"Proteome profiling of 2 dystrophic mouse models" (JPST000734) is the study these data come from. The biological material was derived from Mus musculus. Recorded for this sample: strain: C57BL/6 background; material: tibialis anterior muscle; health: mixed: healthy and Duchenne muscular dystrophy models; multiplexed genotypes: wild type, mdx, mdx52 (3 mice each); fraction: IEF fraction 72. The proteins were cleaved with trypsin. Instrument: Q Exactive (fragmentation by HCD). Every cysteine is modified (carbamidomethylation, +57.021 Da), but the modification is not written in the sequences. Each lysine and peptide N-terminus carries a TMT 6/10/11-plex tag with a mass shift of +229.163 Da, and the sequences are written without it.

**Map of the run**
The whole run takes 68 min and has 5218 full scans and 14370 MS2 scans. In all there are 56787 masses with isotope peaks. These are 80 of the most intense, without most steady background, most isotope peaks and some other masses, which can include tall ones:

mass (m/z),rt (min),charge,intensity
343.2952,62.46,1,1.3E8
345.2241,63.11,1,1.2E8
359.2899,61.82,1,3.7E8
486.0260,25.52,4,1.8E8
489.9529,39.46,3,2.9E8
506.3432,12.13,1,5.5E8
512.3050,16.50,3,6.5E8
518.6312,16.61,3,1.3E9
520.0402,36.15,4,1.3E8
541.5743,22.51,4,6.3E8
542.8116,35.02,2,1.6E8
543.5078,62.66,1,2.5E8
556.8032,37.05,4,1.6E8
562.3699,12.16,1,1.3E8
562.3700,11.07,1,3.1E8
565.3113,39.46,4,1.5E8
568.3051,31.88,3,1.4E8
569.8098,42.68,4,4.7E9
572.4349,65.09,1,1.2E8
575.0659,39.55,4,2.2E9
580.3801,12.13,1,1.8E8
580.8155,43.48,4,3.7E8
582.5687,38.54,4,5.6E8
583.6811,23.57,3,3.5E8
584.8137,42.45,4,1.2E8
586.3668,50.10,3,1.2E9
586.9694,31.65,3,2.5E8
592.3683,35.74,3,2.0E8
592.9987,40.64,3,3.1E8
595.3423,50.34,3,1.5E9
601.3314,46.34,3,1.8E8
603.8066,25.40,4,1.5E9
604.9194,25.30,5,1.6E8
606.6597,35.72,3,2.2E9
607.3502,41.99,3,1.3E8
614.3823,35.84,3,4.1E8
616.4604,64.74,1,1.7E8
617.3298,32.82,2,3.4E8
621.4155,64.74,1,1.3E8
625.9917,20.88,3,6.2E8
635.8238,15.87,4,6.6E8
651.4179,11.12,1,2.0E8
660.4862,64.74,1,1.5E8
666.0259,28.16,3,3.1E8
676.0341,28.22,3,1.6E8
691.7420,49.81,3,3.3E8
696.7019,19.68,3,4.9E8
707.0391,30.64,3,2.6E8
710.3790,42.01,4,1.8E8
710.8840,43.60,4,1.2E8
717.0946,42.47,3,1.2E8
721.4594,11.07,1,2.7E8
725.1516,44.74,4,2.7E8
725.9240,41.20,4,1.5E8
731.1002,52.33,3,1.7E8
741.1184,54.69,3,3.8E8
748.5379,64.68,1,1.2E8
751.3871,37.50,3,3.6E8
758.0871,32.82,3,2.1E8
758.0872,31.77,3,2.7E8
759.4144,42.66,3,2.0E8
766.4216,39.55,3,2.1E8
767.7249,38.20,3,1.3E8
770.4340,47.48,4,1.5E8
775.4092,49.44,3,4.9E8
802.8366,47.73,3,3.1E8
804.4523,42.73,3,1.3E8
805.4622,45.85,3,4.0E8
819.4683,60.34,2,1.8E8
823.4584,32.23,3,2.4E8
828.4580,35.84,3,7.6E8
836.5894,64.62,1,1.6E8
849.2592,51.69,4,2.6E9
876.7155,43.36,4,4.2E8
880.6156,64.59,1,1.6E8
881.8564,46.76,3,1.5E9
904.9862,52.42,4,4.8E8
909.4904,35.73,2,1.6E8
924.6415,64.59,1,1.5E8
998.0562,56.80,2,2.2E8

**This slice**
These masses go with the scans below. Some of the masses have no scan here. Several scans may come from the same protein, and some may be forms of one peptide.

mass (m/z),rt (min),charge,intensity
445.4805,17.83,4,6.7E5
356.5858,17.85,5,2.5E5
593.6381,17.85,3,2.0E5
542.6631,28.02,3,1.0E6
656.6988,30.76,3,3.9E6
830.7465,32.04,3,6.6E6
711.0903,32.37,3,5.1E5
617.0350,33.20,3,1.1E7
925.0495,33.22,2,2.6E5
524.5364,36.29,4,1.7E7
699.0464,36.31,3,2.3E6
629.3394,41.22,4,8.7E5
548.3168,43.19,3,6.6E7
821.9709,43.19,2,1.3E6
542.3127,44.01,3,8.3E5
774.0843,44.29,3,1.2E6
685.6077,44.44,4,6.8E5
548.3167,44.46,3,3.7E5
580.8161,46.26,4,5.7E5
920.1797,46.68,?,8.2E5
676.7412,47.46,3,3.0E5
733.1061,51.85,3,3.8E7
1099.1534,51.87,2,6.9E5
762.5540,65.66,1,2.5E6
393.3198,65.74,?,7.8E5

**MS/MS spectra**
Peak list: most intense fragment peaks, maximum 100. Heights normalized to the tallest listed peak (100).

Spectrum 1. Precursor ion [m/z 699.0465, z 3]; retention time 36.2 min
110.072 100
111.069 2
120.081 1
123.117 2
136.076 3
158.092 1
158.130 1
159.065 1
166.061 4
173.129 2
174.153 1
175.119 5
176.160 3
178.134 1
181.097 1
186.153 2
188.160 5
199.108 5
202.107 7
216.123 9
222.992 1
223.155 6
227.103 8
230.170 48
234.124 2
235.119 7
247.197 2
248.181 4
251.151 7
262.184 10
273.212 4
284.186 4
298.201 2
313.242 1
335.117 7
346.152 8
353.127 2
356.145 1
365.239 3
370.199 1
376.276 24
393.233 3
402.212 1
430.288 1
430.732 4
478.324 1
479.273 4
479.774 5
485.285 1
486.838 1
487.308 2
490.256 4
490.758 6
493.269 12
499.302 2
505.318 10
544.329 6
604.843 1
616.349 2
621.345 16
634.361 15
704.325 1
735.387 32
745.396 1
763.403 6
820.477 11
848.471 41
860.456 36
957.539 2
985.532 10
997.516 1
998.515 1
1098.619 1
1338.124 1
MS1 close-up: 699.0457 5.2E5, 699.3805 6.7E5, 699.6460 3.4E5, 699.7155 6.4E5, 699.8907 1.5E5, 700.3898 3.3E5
Ions assigned: 376.276 y1; 505.318 y2; 634.361 y3; 763.403 y4; 860.456 y5; 430.732 y5++; 997.516 y6; 393.233 b1; 621.345 b3; 735.387 b4; 848.471 b5; 985.532 b6; 493.269 b6++; 1098.619 b7; 487.308 y2-H2O; 616.349 y3-H2O; 745.396 y4-H2O; 490.256 y6-H2O++; 365.239 a1; 478.324 a2; 820.477 a5; 957.539 a6; 199.108 int PE-CO; 223.155 int IH-CO; 227.103 int PE; 235.119 int HP; 251.151 int IH; 356.145 int PEE; 110.072 immonium H; 136.076 immonium Y; 230.170 tag ion; 998.515 y6 iso1
Best candidate: YLDNIHLHPEEEK [very high]

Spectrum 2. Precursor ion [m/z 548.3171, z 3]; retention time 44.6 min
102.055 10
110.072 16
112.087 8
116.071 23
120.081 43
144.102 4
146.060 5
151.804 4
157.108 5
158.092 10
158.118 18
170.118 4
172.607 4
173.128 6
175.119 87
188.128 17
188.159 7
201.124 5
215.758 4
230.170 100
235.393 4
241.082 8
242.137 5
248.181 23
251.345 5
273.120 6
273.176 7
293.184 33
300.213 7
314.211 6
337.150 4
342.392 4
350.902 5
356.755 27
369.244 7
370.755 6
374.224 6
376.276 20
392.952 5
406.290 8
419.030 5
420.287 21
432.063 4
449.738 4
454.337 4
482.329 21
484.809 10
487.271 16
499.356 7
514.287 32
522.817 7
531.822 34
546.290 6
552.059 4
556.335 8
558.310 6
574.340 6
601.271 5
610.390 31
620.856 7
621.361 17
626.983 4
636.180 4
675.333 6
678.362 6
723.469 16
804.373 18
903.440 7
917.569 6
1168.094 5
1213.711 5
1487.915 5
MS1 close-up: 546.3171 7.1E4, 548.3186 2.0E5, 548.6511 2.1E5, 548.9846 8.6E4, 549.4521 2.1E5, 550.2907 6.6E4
Ions assigned: 175.119 y1; 546.290 y4; 675.333 y5; 804.373 y6; 903.440 y7; 499.356 b2; 314.211 b3++; 370.755 b4++; 420.287 b5++; 484.809 b6++; 620.856 b8++; 157.108 y1-H2O; 158.092 y1-NH3; 273.120 y2-NH3; 482.329 b2-NH3; 610.390 b3-NH3; 723.469 b4-NH3; 102.055 immonium E; 112.087 immonium R-NH3; 230.170 tag ion
Best candidate: RIQLVEEE(me)LDR [low]; RIQLVEE(me)ELDR [very low]

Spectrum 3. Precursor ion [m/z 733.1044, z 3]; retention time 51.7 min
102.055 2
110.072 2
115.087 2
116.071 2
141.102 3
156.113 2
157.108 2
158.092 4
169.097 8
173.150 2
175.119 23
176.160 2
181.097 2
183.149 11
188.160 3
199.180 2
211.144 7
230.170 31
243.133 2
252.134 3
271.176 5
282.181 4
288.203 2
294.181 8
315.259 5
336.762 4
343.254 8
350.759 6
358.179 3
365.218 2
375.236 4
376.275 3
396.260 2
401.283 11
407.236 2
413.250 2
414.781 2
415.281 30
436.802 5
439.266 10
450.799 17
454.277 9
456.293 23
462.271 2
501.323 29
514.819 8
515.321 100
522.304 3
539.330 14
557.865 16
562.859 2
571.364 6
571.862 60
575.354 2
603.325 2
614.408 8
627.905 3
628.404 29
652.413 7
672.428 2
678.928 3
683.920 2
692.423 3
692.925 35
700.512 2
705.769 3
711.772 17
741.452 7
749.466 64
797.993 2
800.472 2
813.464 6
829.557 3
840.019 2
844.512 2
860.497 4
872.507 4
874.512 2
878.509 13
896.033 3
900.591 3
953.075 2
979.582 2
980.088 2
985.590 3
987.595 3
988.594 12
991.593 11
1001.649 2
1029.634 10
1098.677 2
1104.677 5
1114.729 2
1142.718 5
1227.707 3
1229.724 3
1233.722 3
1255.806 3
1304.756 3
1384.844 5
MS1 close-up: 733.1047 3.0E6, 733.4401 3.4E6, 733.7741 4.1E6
Ions assigned: 175.119 y1; 288.203 y2; 456.293 y4; 603.325 y5; 813.464 y7; 407.236 y7++; 343.254 b1; 700.512 b2; 350.759 b2++; 829.557 b3; 415.281 b3++; 900.591 b4; 450.799 b4++; 1029.634 b5; 515.321 b5++; 1142.718 b6; 571.862 b6++; 1255.806 b7; 628.404 b7++; 1384.844 b8; 692.925 b8++; 741.452 b9++; 797.993 b10++; 157.108 y1-H2O; 158.092 y1-NH3; 271.176 y2-NH3; 439.266 y4-NH3; 539.330 y5-CH4SO; 652.413 y6-CH4SO; 749.466 y7-CH4SO; 375.236 y7-CH4SO++; 878.509 y8-CH4SO; 991.593 y9-CH4SO; 1104.677 y10-CH4SO; 1233.722 y11-CH4SO; 1304.756 y12-CH4SO; 562.859 b6-H2O++; 683.920 b8-H2O++; 315.259 a1; 1114.729 a6; 711.772 precursor-CH4SO+++; 141.102 int PA-CO; 169.097 int PA; 183.149 int PL-CO; 211.144 int PL; 243.133 int EL; 282.181 int PAI; 358.179 int PLM(ox); 102.055 immonium E; 230.170 tag ion
Best candidate: LKEAELLEPLM(ox)PAIR [very high]

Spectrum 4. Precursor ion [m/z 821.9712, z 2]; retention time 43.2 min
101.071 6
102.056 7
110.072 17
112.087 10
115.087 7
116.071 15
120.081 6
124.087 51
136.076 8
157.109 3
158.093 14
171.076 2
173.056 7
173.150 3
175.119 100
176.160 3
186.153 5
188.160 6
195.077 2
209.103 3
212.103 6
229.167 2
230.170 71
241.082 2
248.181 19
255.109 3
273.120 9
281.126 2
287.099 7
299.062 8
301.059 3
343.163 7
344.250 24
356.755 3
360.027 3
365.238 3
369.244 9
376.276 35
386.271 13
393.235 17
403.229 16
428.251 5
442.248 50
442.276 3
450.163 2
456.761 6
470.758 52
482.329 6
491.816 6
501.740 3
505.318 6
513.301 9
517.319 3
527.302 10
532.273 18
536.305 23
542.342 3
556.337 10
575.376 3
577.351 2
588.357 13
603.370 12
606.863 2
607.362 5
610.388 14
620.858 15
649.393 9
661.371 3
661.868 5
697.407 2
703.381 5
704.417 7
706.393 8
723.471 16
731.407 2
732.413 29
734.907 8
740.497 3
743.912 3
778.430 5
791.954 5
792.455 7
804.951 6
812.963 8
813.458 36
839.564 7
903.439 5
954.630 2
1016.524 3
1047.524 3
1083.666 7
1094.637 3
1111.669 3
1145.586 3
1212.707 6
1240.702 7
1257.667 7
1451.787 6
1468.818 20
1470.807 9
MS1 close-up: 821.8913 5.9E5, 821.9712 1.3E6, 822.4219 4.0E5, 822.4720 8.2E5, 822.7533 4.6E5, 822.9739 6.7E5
Ions assigned: 175.119 y1; 403.229 y3; 532.273 y4; 903.439 y7; 1016.524 y8; 1257.667 y10; 386.271 b1; 740.497 b4; 491.816 b6++; 1111.669 b7; 556.337 b7++; 1240.702 b8; 620.858 b8++; 1468.818 b10; 734.907 b10++; 157.109 y1-H2O; 158.093 y1-NH3; 273.120 y2-NH3; 482.329 b2-NH3; 610.388 b3-NH3; 723.471 b4-NH3; 1094.637 b7-NH3; 1451.787 b10-NH3; 1083.666 a7; 1212.707 a8; 812.963 precursor-H2O++; 813.458 precursor-NH3++; 101.071 immonium Q; 102.056 immonium E; 112.087 immonium R-NH3; 230.170 tag ion
Best candidate: RIQLLEEELDR [very high]

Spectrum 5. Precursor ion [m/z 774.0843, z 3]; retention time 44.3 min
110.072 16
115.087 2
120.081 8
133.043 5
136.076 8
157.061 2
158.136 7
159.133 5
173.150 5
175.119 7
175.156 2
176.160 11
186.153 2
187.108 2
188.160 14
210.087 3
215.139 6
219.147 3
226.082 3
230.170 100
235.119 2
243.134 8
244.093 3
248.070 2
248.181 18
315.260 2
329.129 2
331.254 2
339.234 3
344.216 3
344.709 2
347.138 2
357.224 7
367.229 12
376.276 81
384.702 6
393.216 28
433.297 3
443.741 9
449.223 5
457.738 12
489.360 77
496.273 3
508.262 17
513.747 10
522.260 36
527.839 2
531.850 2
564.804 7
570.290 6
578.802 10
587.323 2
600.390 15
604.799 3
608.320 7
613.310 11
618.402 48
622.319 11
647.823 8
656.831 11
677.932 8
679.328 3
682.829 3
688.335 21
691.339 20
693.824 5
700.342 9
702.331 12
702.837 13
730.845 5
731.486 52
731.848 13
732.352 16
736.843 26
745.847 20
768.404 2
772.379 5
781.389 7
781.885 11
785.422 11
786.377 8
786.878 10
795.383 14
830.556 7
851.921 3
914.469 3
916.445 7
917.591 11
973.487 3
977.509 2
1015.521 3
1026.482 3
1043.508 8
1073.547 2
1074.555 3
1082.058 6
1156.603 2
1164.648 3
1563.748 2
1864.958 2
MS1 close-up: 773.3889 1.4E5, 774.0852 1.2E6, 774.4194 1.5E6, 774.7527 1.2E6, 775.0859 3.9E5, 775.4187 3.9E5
Ions assigned: 376.276 y1; 489.360 y2; 618.402 y3; 731.486 y4; 830.556 y5; 917.591 y6; 1164.648 y8; 977.509 y14++; 367.229 b1; 785.422 b4; 393.216 b4++; 914.469 b5; 457.738 b5++; 1043.508 b6; 522.260 b6++; 1156.603 b7; 578.802 b7++; 622.319 b8++; 702.331 b9++; 745.847 b10++; 795.383 b11++; 851.921 b12++; 916.445 b13++; 600.390 y3-H2O; 384.702 b4-NH3++; 449.223 b5-NH3++; 1026.482 b6-NH3; 513.747 b6-NH3++; 570.290 b7-NH3++; 613.310 b8-H2O++; 693.824 b9-NH3++; 736.843 b10-H2O++; 786.377 b11-H2O++; 339.234 a1; 1015.521 a6; 187.108 int SV; 215.139 int EL-CO; 243.134 int EL; 248.070 int SC; 329.129 int CSV-H2O; 347.138 int CSV; 110.072 immonium H; 120.081 immonium F; 133.043 immonium C(cam); 230.170 tag ion; 702.837 b9++ iso1; 786.878 b11-H2O++ iso1
Best candidate: HFRDEELSCSVLELK [very high]

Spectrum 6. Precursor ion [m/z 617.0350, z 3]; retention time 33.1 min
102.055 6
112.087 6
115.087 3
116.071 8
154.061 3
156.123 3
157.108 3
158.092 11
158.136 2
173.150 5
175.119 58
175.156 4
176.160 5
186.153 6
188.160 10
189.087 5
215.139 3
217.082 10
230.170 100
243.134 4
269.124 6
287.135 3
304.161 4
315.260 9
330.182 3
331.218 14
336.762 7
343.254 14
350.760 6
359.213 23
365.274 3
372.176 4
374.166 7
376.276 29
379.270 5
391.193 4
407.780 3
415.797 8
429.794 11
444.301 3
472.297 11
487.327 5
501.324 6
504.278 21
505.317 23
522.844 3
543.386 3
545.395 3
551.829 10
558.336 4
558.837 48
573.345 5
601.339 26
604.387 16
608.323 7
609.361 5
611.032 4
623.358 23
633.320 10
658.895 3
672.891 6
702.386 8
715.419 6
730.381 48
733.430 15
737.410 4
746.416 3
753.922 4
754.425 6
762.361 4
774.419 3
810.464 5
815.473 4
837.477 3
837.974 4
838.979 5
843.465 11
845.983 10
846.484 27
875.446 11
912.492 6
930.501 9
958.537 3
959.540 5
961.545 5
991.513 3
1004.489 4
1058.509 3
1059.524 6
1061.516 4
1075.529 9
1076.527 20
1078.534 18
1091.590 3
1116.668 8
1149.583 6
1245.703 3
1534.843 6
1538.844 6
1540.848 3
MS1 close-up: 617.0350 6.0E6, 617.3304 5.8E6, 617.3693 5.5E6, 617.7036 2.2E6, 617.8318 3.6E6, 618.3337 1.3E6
Ions assigned: 376.276 y1; 505.317 y2; 604.387 y3; 733.430 y4; 991.513 y6; 1149.583 y8; 753.922 y9++; 343.254 b1; 350.760 b2++; 379.270 b3++; 429.794 b4++; 501.324 b5++; 1116.668 b6; 558.837 b6++; 1245.703 b7; 623.358 b7++; 672.891 b8++; 737.410 b9++; 715.419 y4-H2O; 1075.529 y7-NH3; 315.260 a1; 611.032 precursor-H2O+++; 102.055 immonium E; 230.170 tag ion; 754.425 y9++ iso1
Best candidate: LKGTE(me)DEVEK [high]

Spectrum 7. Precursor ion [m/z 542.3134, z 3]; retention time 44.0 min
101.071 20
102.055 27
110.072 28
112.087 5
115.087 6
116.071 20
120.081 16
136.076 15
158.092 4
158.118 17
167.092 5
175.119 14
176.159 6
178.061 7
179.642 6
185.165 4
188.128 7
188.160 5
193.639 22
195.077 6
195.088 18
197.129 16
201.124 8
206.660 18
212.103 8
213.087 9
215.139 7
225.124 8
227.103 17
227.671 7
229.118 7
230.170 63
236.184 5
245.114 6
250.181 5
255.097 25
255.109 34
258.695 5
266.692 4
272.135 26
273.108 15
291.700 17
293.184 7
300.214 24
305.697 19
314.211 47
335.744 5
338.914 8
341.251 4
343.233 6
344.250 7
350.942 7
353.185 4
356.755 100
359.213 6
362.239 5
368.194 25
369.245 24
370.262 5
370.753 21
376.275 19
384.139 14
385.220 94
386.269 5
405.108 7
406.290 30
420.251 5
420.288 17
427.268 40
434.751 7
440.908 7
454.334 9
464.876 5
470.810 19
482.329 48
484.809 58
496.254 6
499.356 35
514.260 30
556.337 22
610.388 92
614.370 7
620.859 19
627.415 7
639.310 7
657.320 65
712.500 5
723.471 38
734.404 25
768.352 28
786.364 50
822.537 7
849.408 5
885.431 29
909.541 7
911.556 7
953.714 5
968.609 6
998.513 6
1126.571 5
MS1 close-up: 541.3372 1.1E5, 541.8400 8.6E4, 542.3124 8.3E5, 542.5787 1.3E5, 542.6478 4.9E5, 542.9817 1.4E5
Against scan 4, the neutral mass is about 18.01 Da lighter. The peaks in common include that scan's b1, b7++, b8++ and y1. Moved by the same mass: scan 4's y3 to 385.220, y4 to 514.260, y7 to 885.431, y8 to 998.513.
Ions assigned: 175.119 y1; 272.135 y2; 385.220 y3; 514.260 y4; 885.431 y7; 998.513 y8; 1126.571 y9; 386.269 b1; 193.639 b1++; 499.356 b2; 250.181 b2++; 627.415 b3; 314.211 b3++; 370.753 b4++; 556.337 b7++; 620.859 b8++; 158.092 y1-NH3; 255.109 y2-NH3; 368.194 y3-NH3; 496.254 y4-H2O; 482.329 b2-NH3; 610.388 b3-NH3; 305.697 b3-NH3++; 723.471 b4-NH3; 362.239 b4-NH3++; 101.071 immonium Q; 102.055 immonium E; 112.087 immonium R-NH3; 230.170 tag ion
Best candidate: RIQLLEEELD(-h2o)R [high]

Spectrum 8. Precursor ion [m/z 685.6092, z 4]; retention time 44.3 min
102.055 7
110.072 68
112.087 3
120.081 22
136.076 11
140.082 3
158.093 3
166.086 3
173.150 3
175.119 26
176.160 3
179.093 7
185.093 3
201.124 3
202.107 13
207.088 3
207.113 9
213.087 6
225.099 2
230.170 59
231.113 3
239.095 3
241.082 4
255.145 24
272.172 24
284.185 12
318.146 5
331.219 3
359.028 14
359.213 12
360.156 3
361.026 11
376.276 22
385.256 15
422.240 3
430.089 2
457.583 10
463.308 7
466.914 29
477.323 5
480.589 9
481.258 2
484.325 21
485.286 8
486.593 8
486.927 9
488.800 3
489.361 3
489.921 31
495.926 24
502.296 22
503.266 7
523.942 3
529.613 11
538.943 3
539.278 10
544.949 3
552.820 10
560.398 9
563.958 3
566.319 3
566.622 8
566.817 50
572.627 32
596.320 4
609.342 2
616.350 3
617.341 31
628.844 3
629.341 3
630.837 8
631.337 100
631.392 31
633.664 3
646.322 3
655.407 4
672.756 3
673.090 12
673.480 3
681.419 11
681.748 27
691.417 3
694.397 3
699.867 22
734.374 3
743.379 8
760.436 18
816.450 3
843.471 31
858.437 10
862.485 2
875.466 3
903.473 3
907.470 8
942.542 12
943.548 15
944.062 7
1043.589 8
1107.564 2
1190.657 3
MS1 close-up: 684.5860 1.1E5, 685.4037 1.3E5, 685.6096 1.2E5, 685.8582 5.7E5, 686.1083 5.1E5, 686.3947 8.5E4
Ions assigned: 175.119 y1; 272.172 y2; 385.256 y3; 484.325 y4; 631.392 y5; 760.436 y6; 907.470 y7; 359.213 b1; 503.266 b3; 646.322 b4; 502.296 b5++; 566.817 b6++; 631.337 b7++; 699.867 b8++; 466.914 b8+++; 743.379 b9++; 495.926 b9+++; 544.949 b10+++; 158.093 y1-NH3; 255.145 y2-NH3; 843.471 y7-CH4SO; 942.542 y8-CH4SO; 1043.589 y9-CH4SO; 1190.657 y10-CH4SO; 734.374 b9-H2O++; 858.437 b11-H2O++; 331.219 a1; 201.124 int TV; 207.088 int HS-H2O; 225.099 int HS; 616.350 int KEE; 102.055 immonium E; 110.072 immonium H; 112.087 immonium R-NH3; 120.081 immonium F; 230.170 tag ion
Best candidate: ESGE(me)KEEHSFTVM(ox)EFVLPR [high]

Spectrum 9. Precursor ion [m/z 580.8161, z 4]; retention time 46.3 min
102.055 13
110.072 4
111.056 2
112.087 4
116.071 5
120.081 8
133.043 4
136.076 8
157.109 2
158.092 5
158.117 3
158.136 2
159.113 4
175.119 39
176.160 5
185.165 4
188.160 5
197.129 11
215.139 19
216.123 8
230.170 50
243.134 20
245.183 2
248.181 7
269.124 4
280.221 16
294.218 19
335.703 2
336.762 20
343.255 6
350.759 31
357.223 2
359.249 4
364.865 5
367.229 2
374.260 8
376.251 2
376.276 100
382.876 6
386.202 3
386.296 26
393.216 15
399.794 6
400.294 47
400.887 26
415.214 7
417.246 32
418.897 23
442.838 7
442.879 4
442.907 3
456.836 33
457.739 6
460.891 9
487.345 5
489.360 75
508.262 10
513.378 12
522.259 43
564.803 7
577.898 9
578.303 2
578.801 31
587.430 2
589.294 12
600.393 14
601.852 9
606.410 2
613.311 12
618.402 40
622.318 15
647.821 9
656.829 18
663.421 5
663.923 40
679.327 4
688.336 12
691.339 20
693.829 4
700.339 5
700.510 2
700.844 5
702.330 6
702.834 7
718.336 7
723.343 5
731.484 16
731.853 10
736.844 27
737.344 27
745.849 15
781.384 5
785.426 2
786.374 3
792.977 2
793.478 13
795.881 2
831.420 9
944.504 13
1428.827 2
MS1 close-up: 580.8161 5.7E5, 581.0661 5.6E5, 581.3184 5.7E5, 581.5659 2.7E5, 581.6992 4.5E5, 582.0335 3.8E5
Same neutral mass as scan 5, in a different charge state, but 2 min later. Recurring here: that scan's b7++, b8++, b9++, b10++, y1, y2, y3 and y4.
Ions assigned: 376.276 y1; 489.360 y2; 245.183 y2++; 618.402 y3; 731.484 y4; 367.229 b1; 335.703 b3++; 785.426 b4; 393.216 b4++; 457.739 b5++; 522.259 b6++; 578.801 b7++; 386.202 b7+++; 622.318 b8++; 415.214 b8+++; 702.330 b9++; 745.849 b10++; 359.249 y1-NH3; 600.393 y3-H2O; 613.311 b8-H2O++; 736.844 b10-H2O++; 786.374 b11-H2O++; 102.055 immonium E; 110.072 immonium H; 112.087 immonium R-NH3; 120.081 immonium F; 133.043 immonium C(cam); 230.170 tag ion; 702.834 b9++ iso1; 737.344 b10-H2O++ iso1
Best candidate: HFRDEELSCSVLELK [very high]

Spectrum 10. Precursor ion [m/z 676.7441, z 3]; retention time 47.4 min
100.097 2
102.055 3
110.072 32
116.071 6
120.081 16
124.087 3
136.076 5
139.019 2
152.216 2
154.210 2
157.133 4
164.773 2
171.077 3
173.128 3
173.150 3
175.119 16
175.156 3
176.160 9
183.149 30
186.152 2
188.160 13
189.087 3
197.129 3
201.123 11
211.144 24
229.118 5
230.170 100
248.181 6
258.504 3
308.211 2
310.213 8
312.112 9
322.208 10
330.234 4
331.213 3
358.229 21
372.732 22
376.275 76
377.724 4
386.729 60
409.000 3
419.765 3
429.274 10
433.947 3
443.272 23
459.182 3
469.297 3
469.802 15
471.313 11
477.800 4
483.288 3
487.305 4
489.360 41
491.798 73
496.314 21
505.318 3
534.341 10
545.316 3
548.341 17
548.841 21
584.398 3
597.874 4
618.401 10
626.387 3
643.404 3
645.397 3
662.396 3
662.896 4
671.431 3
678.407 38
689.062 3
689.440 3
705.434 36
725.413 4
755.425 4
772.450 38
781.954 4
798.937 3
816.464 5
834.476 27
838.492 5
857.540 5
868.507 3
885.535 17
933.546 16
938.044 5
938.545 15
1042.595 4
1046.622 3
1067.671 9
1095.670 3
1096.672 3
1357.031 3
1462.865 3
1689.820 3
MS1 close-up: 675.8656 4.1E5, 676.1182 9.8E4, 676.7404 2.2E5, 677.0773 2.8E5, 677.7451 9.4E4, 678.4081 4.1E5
Ions assigned: 376.275 y1; 489.360 y2; 618.401 y3; 705.434 y4; 834.476 y5; 933.546 y6; 1046.622 y7; 643.404 b4; 322.208 b4++; 772.450 b5; 386.729 b5++; 885.535 b6; 443.272 b6++; 491.798 b7++; 1095.670 b8; 548.341 b8++; 597.874 b9++; 662.396 b10++; 816.464 y5-H2O; 626.387 b4-NH3; 755.425 b5-NH3; 377.724 b5-H2O++; 868.507 b6-NH3; 483.288 b7-NH3++; 857.540 a6; 1067.671 a8; 173.128 int SL-CO; 183.149 int IP-CO; 201.123 int SL; 211.144 int IP; 229.118 int VE; 310.213 int PIV; 102.055 immonium E; 230.170 tag ion; 548.841 b8++ iso1; 662.896 b10++ iso1; 1096.672 b8 iso1
Best candidate: RSLGEIPIVESEIK [very high]

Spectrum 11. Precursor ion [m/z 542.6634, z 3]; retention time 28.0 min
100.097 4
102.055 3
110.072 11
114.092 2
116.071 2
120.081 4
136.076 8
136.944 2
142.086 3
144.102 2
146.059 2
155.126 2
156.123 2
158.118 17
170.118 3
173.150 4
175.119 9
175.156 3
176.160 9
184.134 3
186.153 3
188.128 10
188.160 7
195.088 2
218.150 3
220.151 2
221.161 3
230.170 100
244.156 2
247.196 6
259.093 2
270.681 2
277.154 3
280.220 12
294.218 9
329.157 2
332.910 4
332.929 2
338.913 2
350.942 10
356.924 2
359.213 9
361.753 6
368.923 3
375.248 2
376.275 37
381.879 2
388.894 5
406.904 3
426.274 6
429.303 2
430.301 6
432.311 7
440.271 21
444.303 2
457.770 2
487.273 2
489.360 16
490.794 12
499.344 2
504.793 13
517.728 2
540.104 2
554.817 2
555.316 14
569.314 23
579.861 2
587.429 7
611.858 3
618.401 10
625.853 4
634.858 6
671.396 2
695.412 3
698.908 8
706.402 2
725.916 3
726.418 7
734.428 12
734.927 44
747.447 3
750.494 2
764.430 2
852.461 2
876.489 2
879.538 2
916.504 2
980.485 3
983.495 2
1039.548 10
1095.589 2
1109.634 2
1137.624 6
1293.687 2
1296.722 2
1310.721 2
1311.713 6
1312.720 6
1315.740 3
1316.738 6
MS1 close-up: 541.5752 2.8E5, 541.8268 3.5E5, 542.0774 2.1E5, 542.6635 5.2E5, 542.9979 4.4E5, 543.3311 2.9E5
Ions assigned: 376.275 y1; 489.360 y2; 618.401 y3; 747.447 y4; 876.489 y5; 1039.548 y6; 587.429 b1; 294.218 b1++; 750.494 b2; 879.538 b3; 440.271 b3++; 504.793 b4++; 1137.624 b5; 569.314 b5++; 625.853 b6++; 1109.634 a5; 102.055 immonium E; 136.076 immonium Y; 230.170 tag ion
Best candidate: KYEEEIK [very high]

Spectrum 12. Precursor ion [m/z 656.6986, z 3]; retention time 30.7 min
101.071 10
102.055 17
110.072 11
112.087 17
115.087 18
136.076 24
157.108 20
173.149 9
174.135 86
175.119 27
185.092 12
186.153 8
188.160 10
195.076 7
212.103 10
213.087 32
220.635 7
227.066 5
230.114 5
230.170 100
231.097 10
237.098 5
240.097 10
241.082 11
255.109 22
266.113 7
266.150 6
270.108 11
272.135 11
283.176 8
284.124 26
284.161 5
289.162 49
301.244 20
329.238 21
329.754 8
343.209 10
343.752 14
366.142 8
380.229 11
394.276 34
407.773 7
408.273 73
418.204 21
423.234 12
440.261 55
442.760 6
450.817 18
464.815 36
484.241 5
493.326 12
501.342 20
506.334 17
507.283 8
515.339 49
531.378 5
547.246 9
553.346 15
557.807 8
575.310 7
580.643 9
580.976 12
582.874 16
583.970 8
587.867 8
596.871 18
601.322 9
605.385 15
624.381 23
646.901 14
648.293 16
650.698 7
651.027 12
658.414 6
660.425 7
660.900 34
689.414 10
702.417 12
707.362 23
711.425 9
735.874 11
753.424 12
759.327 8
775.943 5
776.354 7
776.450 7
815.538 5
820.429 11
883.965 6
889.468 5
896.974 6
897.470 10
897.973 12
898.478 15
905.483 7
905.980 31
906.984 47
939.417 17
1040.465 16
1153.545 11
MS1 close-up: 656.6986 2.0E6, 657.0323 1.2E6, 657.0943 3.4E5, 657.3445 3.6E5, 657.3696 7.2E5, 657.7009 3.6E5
Ions assigned: nothing assigned
Best candidate: unknown

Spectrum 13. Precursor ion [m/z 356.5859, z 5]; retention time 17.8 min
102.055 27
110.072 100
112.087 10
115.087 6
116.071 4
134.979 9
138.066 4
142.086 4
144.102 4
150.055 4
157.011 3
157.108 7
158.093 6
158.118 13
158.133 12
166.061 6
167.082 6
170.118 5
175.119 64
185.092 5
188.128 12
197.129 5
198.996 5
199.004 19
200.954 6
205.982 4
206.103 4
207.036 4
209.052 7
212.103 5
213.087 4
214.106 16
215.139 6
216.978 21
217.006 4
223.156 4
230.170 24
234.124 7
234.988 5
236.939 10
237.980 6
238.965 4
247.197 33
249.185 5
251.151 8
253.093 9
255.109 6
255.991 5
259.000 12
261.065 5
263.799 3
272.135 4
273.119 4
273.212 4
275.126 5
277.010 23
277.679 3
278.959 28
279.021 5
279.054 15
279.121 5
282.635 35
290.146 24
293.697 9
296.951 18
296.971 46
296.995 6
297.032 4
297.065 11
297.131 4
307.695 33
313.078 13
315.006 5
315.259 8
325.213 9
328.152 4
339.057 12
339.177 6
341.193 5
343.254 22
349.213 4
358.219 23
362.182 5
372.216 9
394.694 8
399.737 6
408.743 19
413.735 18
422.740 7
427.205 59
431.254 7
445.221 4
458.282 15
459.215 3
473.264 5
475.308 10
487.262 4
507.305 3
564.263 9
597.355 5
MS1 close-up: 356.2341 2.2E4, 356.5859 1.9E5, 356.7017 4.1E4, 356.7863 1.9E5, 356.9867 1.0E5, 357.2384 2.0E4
Ions assigned: 175.119 y1; 290.146 y2; 427.205 y3; 214.106 y3++; 564.263 y4; 282.635 y4++; 339.177 y5++; 343.254 b1; 458.282 b2; 307.695 b3++; 372.216 b4++; 422.740 b5++; 487.262 b6++; 157.108 y1-H2O; 158.093 y1-NH3; 272.135 y2-H2O; 273.119 y2-NH3; 394.694 y6-H2O++; 459.215 y7-H2O++; 597.355 b3-NH3; 413.735 b5-H2O++; 315.259 a1; 102.055 immonium E; 110.072 immonium H; 112.087 immonium R-NH3; 230.170 tag ion
Best candidate: LDRETEELHHDR [very high]

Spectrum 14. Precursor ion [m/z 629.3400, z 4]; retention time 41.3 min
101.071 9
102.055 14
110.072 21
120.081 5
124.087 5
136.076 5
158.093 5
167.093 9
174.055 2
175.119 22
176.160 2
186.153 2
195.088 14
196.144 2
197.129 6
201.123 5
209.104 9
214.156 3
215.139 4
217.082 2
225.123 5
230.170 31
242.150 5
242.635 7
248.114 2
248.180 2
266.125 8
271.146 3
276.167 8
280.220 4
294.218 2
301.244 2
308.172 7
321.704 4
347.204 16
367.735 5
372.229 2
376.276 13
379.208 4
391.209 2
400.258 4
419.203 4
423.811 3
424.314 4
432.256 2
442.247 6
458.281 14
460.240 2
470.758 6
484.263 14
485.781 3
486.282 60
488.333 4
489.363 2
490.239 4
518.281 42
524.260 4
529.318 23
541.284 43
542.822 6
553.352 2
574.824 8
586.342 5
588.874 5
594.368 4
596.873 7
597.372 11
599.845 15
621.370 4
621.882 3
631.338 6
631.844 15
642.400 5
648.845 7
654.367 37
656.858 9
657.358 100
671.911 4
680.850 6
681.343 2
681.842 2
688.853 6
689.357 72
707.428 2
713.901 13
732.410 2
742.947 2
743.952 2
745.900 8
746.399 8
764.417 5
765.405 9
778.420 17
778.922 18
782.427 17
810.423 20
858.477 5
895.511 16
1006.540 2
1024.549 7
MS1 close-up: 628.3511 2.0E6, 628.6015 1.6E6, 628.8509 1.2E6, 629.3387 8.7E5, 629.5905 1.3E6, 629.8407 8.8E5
Ions assigned: 175.119 y1; 276.167 y2; 347.204 y3; 484.263 y4; 242.635 y4++; 541.284 y5; 271.146 y5++; 654.367 y6; 782.427 y7; 895.511 y8; 1024.549 y9; 294.218 b1++; 367.735 b2++; 432.256 b3++; 518.281 b5++; 574.824 b6++; 631.844 b7++; 689.357 b8++; 745.900 b9++; 810.423 b10++; 158.093 y1-NH3; 524.260 y5-NH3; 764.417 y7-H2O; 765.405 y7-NH3; 1006.540 y9-H2O; 680.850 b8-NH3++; 167.093 int GH-CO; 195.088 int GH; 209.104 int HA; 214.156 int LQ-CO; 242.150 int LQ; 266.125 int GHA; 308.172 int LGH; 379.208 int LGHA; 101.071 immonium Q; 102.055 immonium E; 110.072 immonium H; 230.170 tag ion; 746.399 b9++ iso1
Best candidate: KM(ox)EGDLNDLELQLGHATR [very high]

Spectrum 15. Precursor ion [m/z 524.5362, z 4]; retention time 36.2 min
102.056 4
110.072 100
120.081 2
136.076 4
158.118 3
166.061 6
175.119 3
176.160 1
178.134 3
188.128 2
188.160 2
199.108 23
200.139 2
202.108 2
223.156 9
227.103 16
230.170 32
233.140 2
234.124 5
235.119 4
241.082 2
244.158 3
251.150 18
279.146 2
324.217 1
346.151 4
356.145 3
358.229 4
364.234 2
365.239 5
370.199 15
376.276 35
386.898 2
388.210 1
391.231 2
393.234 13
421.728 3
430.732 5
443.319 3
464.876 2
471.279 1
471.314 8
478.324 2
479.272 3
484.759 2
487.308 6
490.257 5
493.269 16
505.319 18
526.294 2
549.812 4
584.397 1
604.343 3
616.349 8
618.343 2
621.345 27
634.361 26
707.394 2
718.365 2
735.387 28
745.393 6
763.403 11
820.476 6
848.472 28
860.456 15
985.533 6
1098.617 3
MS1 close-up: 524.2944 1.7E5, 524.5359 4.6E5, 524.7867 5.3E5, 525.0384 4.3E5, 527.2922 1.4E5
The same neutral mass as scan 1, at another charge and at about the same time. Shared peaks include that scan's b6++, b7, y1, y2, y3, y4, y5 and y5++.
Ions assigned: 376.276 y1; 505.319 y2; 634.361 y3; 763.403 y4; 860.456 y5; 430.732 y5++; 393.234 b1; 621.345 b3; 735.387 b4; 848.472 b5; 985.533 b6; 493.269 b6++; 1098.617 b7; 549.812 b7++; 618.343 b8++; 487.308 y2-H2O; 244.158 y2-H2O++; 616.349 y3-H2O; 745.393 y4-H2O; 421.728 y5-H2O++; 490.257 y6-H2O++; 718.365 b4-NH3; 484.759 b6-NH3++; 365.239 a1; 478.324 a2; 707.394 a4; 820.476 a5; 199.108 int PE-CO; 223.156 int IH-CO; 227.103 int PE; 235.119 int HP; 251.150 int IH; 356.145 int PEE; 364.234 int IHL; 388.210 int HLH; 102.056 immonium E; 110.072 immonium H; 136.076 immonium Y; 230.170 tag ion
Best candidate: YLDNIHLHPEEEK [very high]

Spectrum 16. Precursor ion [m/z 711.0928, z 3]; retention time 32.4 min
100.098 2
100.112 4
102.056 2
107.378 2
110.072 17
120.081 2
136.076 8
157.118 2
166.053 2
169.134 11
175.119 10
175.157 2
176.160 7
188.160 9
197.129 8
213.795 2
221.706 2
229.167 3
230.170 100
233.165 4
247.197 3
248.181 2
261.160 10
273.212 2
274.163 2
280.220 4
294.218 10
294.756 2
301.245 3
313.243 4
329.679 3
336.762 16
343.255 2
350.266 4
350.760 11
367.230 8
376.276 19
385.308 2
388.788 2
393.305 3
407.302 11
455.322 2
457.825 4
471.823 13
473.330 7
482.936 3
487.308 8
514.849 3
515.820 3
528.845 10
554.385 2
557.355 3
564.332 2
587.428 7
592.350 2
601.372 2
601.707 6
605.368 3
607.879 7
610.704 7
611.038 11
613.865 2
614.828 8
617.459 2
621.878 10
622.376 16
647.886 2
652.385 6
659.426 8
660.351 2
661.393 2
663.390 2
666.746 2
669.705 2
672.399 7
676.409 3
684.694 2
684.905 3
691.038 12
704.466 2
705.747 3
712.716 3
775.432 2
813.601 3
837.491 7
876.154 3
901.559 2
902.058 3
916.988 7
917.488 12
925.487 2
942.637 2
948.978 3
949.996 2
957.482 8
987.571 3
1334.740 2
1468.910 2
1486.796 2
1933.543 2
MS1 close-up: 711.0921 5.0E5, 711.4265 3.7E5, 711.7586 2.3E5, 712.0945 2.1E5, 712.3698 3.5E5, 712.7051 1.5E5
Ions assigned: 659.426 y4; 587.428 b1; 294.218 b1++; 350.760 b2++; 813.601 b3; 407.302 b3++; 942.637 b4; 471.823 b4++; 528.845 b5++; 557.355 b6++; 621.878 b7++; 672.399 b8++; 663.390 b8-H2O++; 102.056 immonium E; 230.170 tag ion
Best candidate: KIIENGETEKPVS [very high]

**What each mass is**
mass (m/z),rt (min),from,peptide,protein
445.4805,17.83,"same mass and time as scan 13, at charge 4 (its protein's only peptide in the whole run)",LDRETEELHHDR,Edf1 (rests on one peptide)
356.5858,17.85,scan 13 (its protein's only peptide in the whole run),LDRETEELHHDR,Edf1 (rests on one peptide)
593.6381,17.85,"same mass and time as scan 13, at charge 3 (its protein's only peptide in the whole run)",LDRETEELHHDR,Edf1 (rests on one peptide)
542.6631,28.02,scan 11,KYEEEIK,Tpm2 (or a close relative)
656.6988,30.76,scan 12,no label,-
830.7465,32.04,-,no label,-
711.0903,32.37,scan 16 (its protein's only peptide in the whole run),KIIENGETEKPVS,Rexo2 (rests on one peptide)
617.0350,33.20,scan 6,LKGTE(me)DEVEK,Tpm2
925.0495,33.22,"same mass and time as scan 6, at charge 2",LKGTE(me)DEVEK,Tpm2
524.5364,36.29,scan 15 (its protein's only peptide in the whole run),YLDNIHLHPEEEK,Ubxn6 (rests on one peptide)
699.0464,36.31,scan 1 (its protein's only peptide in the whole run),YLDNIHLHPEEEK,Ubxn6 (rests on one peptide)
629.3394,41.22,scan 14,KM(ox)EGDLNDLELQLGHATR,Myh7b
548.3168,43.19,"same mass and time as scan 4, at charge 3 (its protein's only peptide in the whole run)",RIQLLEEELDR,Tpm4 (rests on one peptide)
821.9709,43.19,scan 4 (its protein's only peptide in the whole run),RIQLLEEELDR,Tpm4 (rests on one peptide)
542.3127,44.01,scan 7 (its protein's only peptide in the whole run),RIQLLEEELD(-h2o)R,Tpm4 (rests on one peptide)
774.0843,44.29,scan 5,HFRDEELSCSVLELK,Serpina3k (or a close relative)
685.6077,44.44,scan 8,ESGE(me)KEEHSFTVM(ox)EFVLPR,Mug1
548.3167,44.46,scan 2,RIQLVEEE(me)LDR (site uncertain),Tpm2 (or a close relative)
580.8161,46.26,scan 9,HFRDEELSCSVLELK,Serpina3k (or a close relative)
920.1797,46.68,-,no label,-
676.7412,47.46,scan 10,RSLGEIPIVESEIK,Copb1
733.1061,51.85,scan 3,LKEAELLEPLM(ox)PAIR,Copb1
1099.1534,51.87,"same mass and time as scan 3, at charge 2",LKEAELLEPLM(ox)PAIR,Copb1
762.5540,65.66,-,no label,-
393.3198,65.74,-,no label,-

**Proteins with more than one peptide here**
- Scans 2, 6 and 11: 3 peptides of Tropomyosin beta chain (Tpm2, P58774). These scans cover residues 50-59, 91-101 and 220-226 of its 284 residues. 2 of the peptides could also come from a close relative.
- Scans 3 and 10: 2 peptides of Coatomer subunit beta (Copb1, Q9JIF7). These scans cover residues 127-141 and 481-494 of its 953 residues.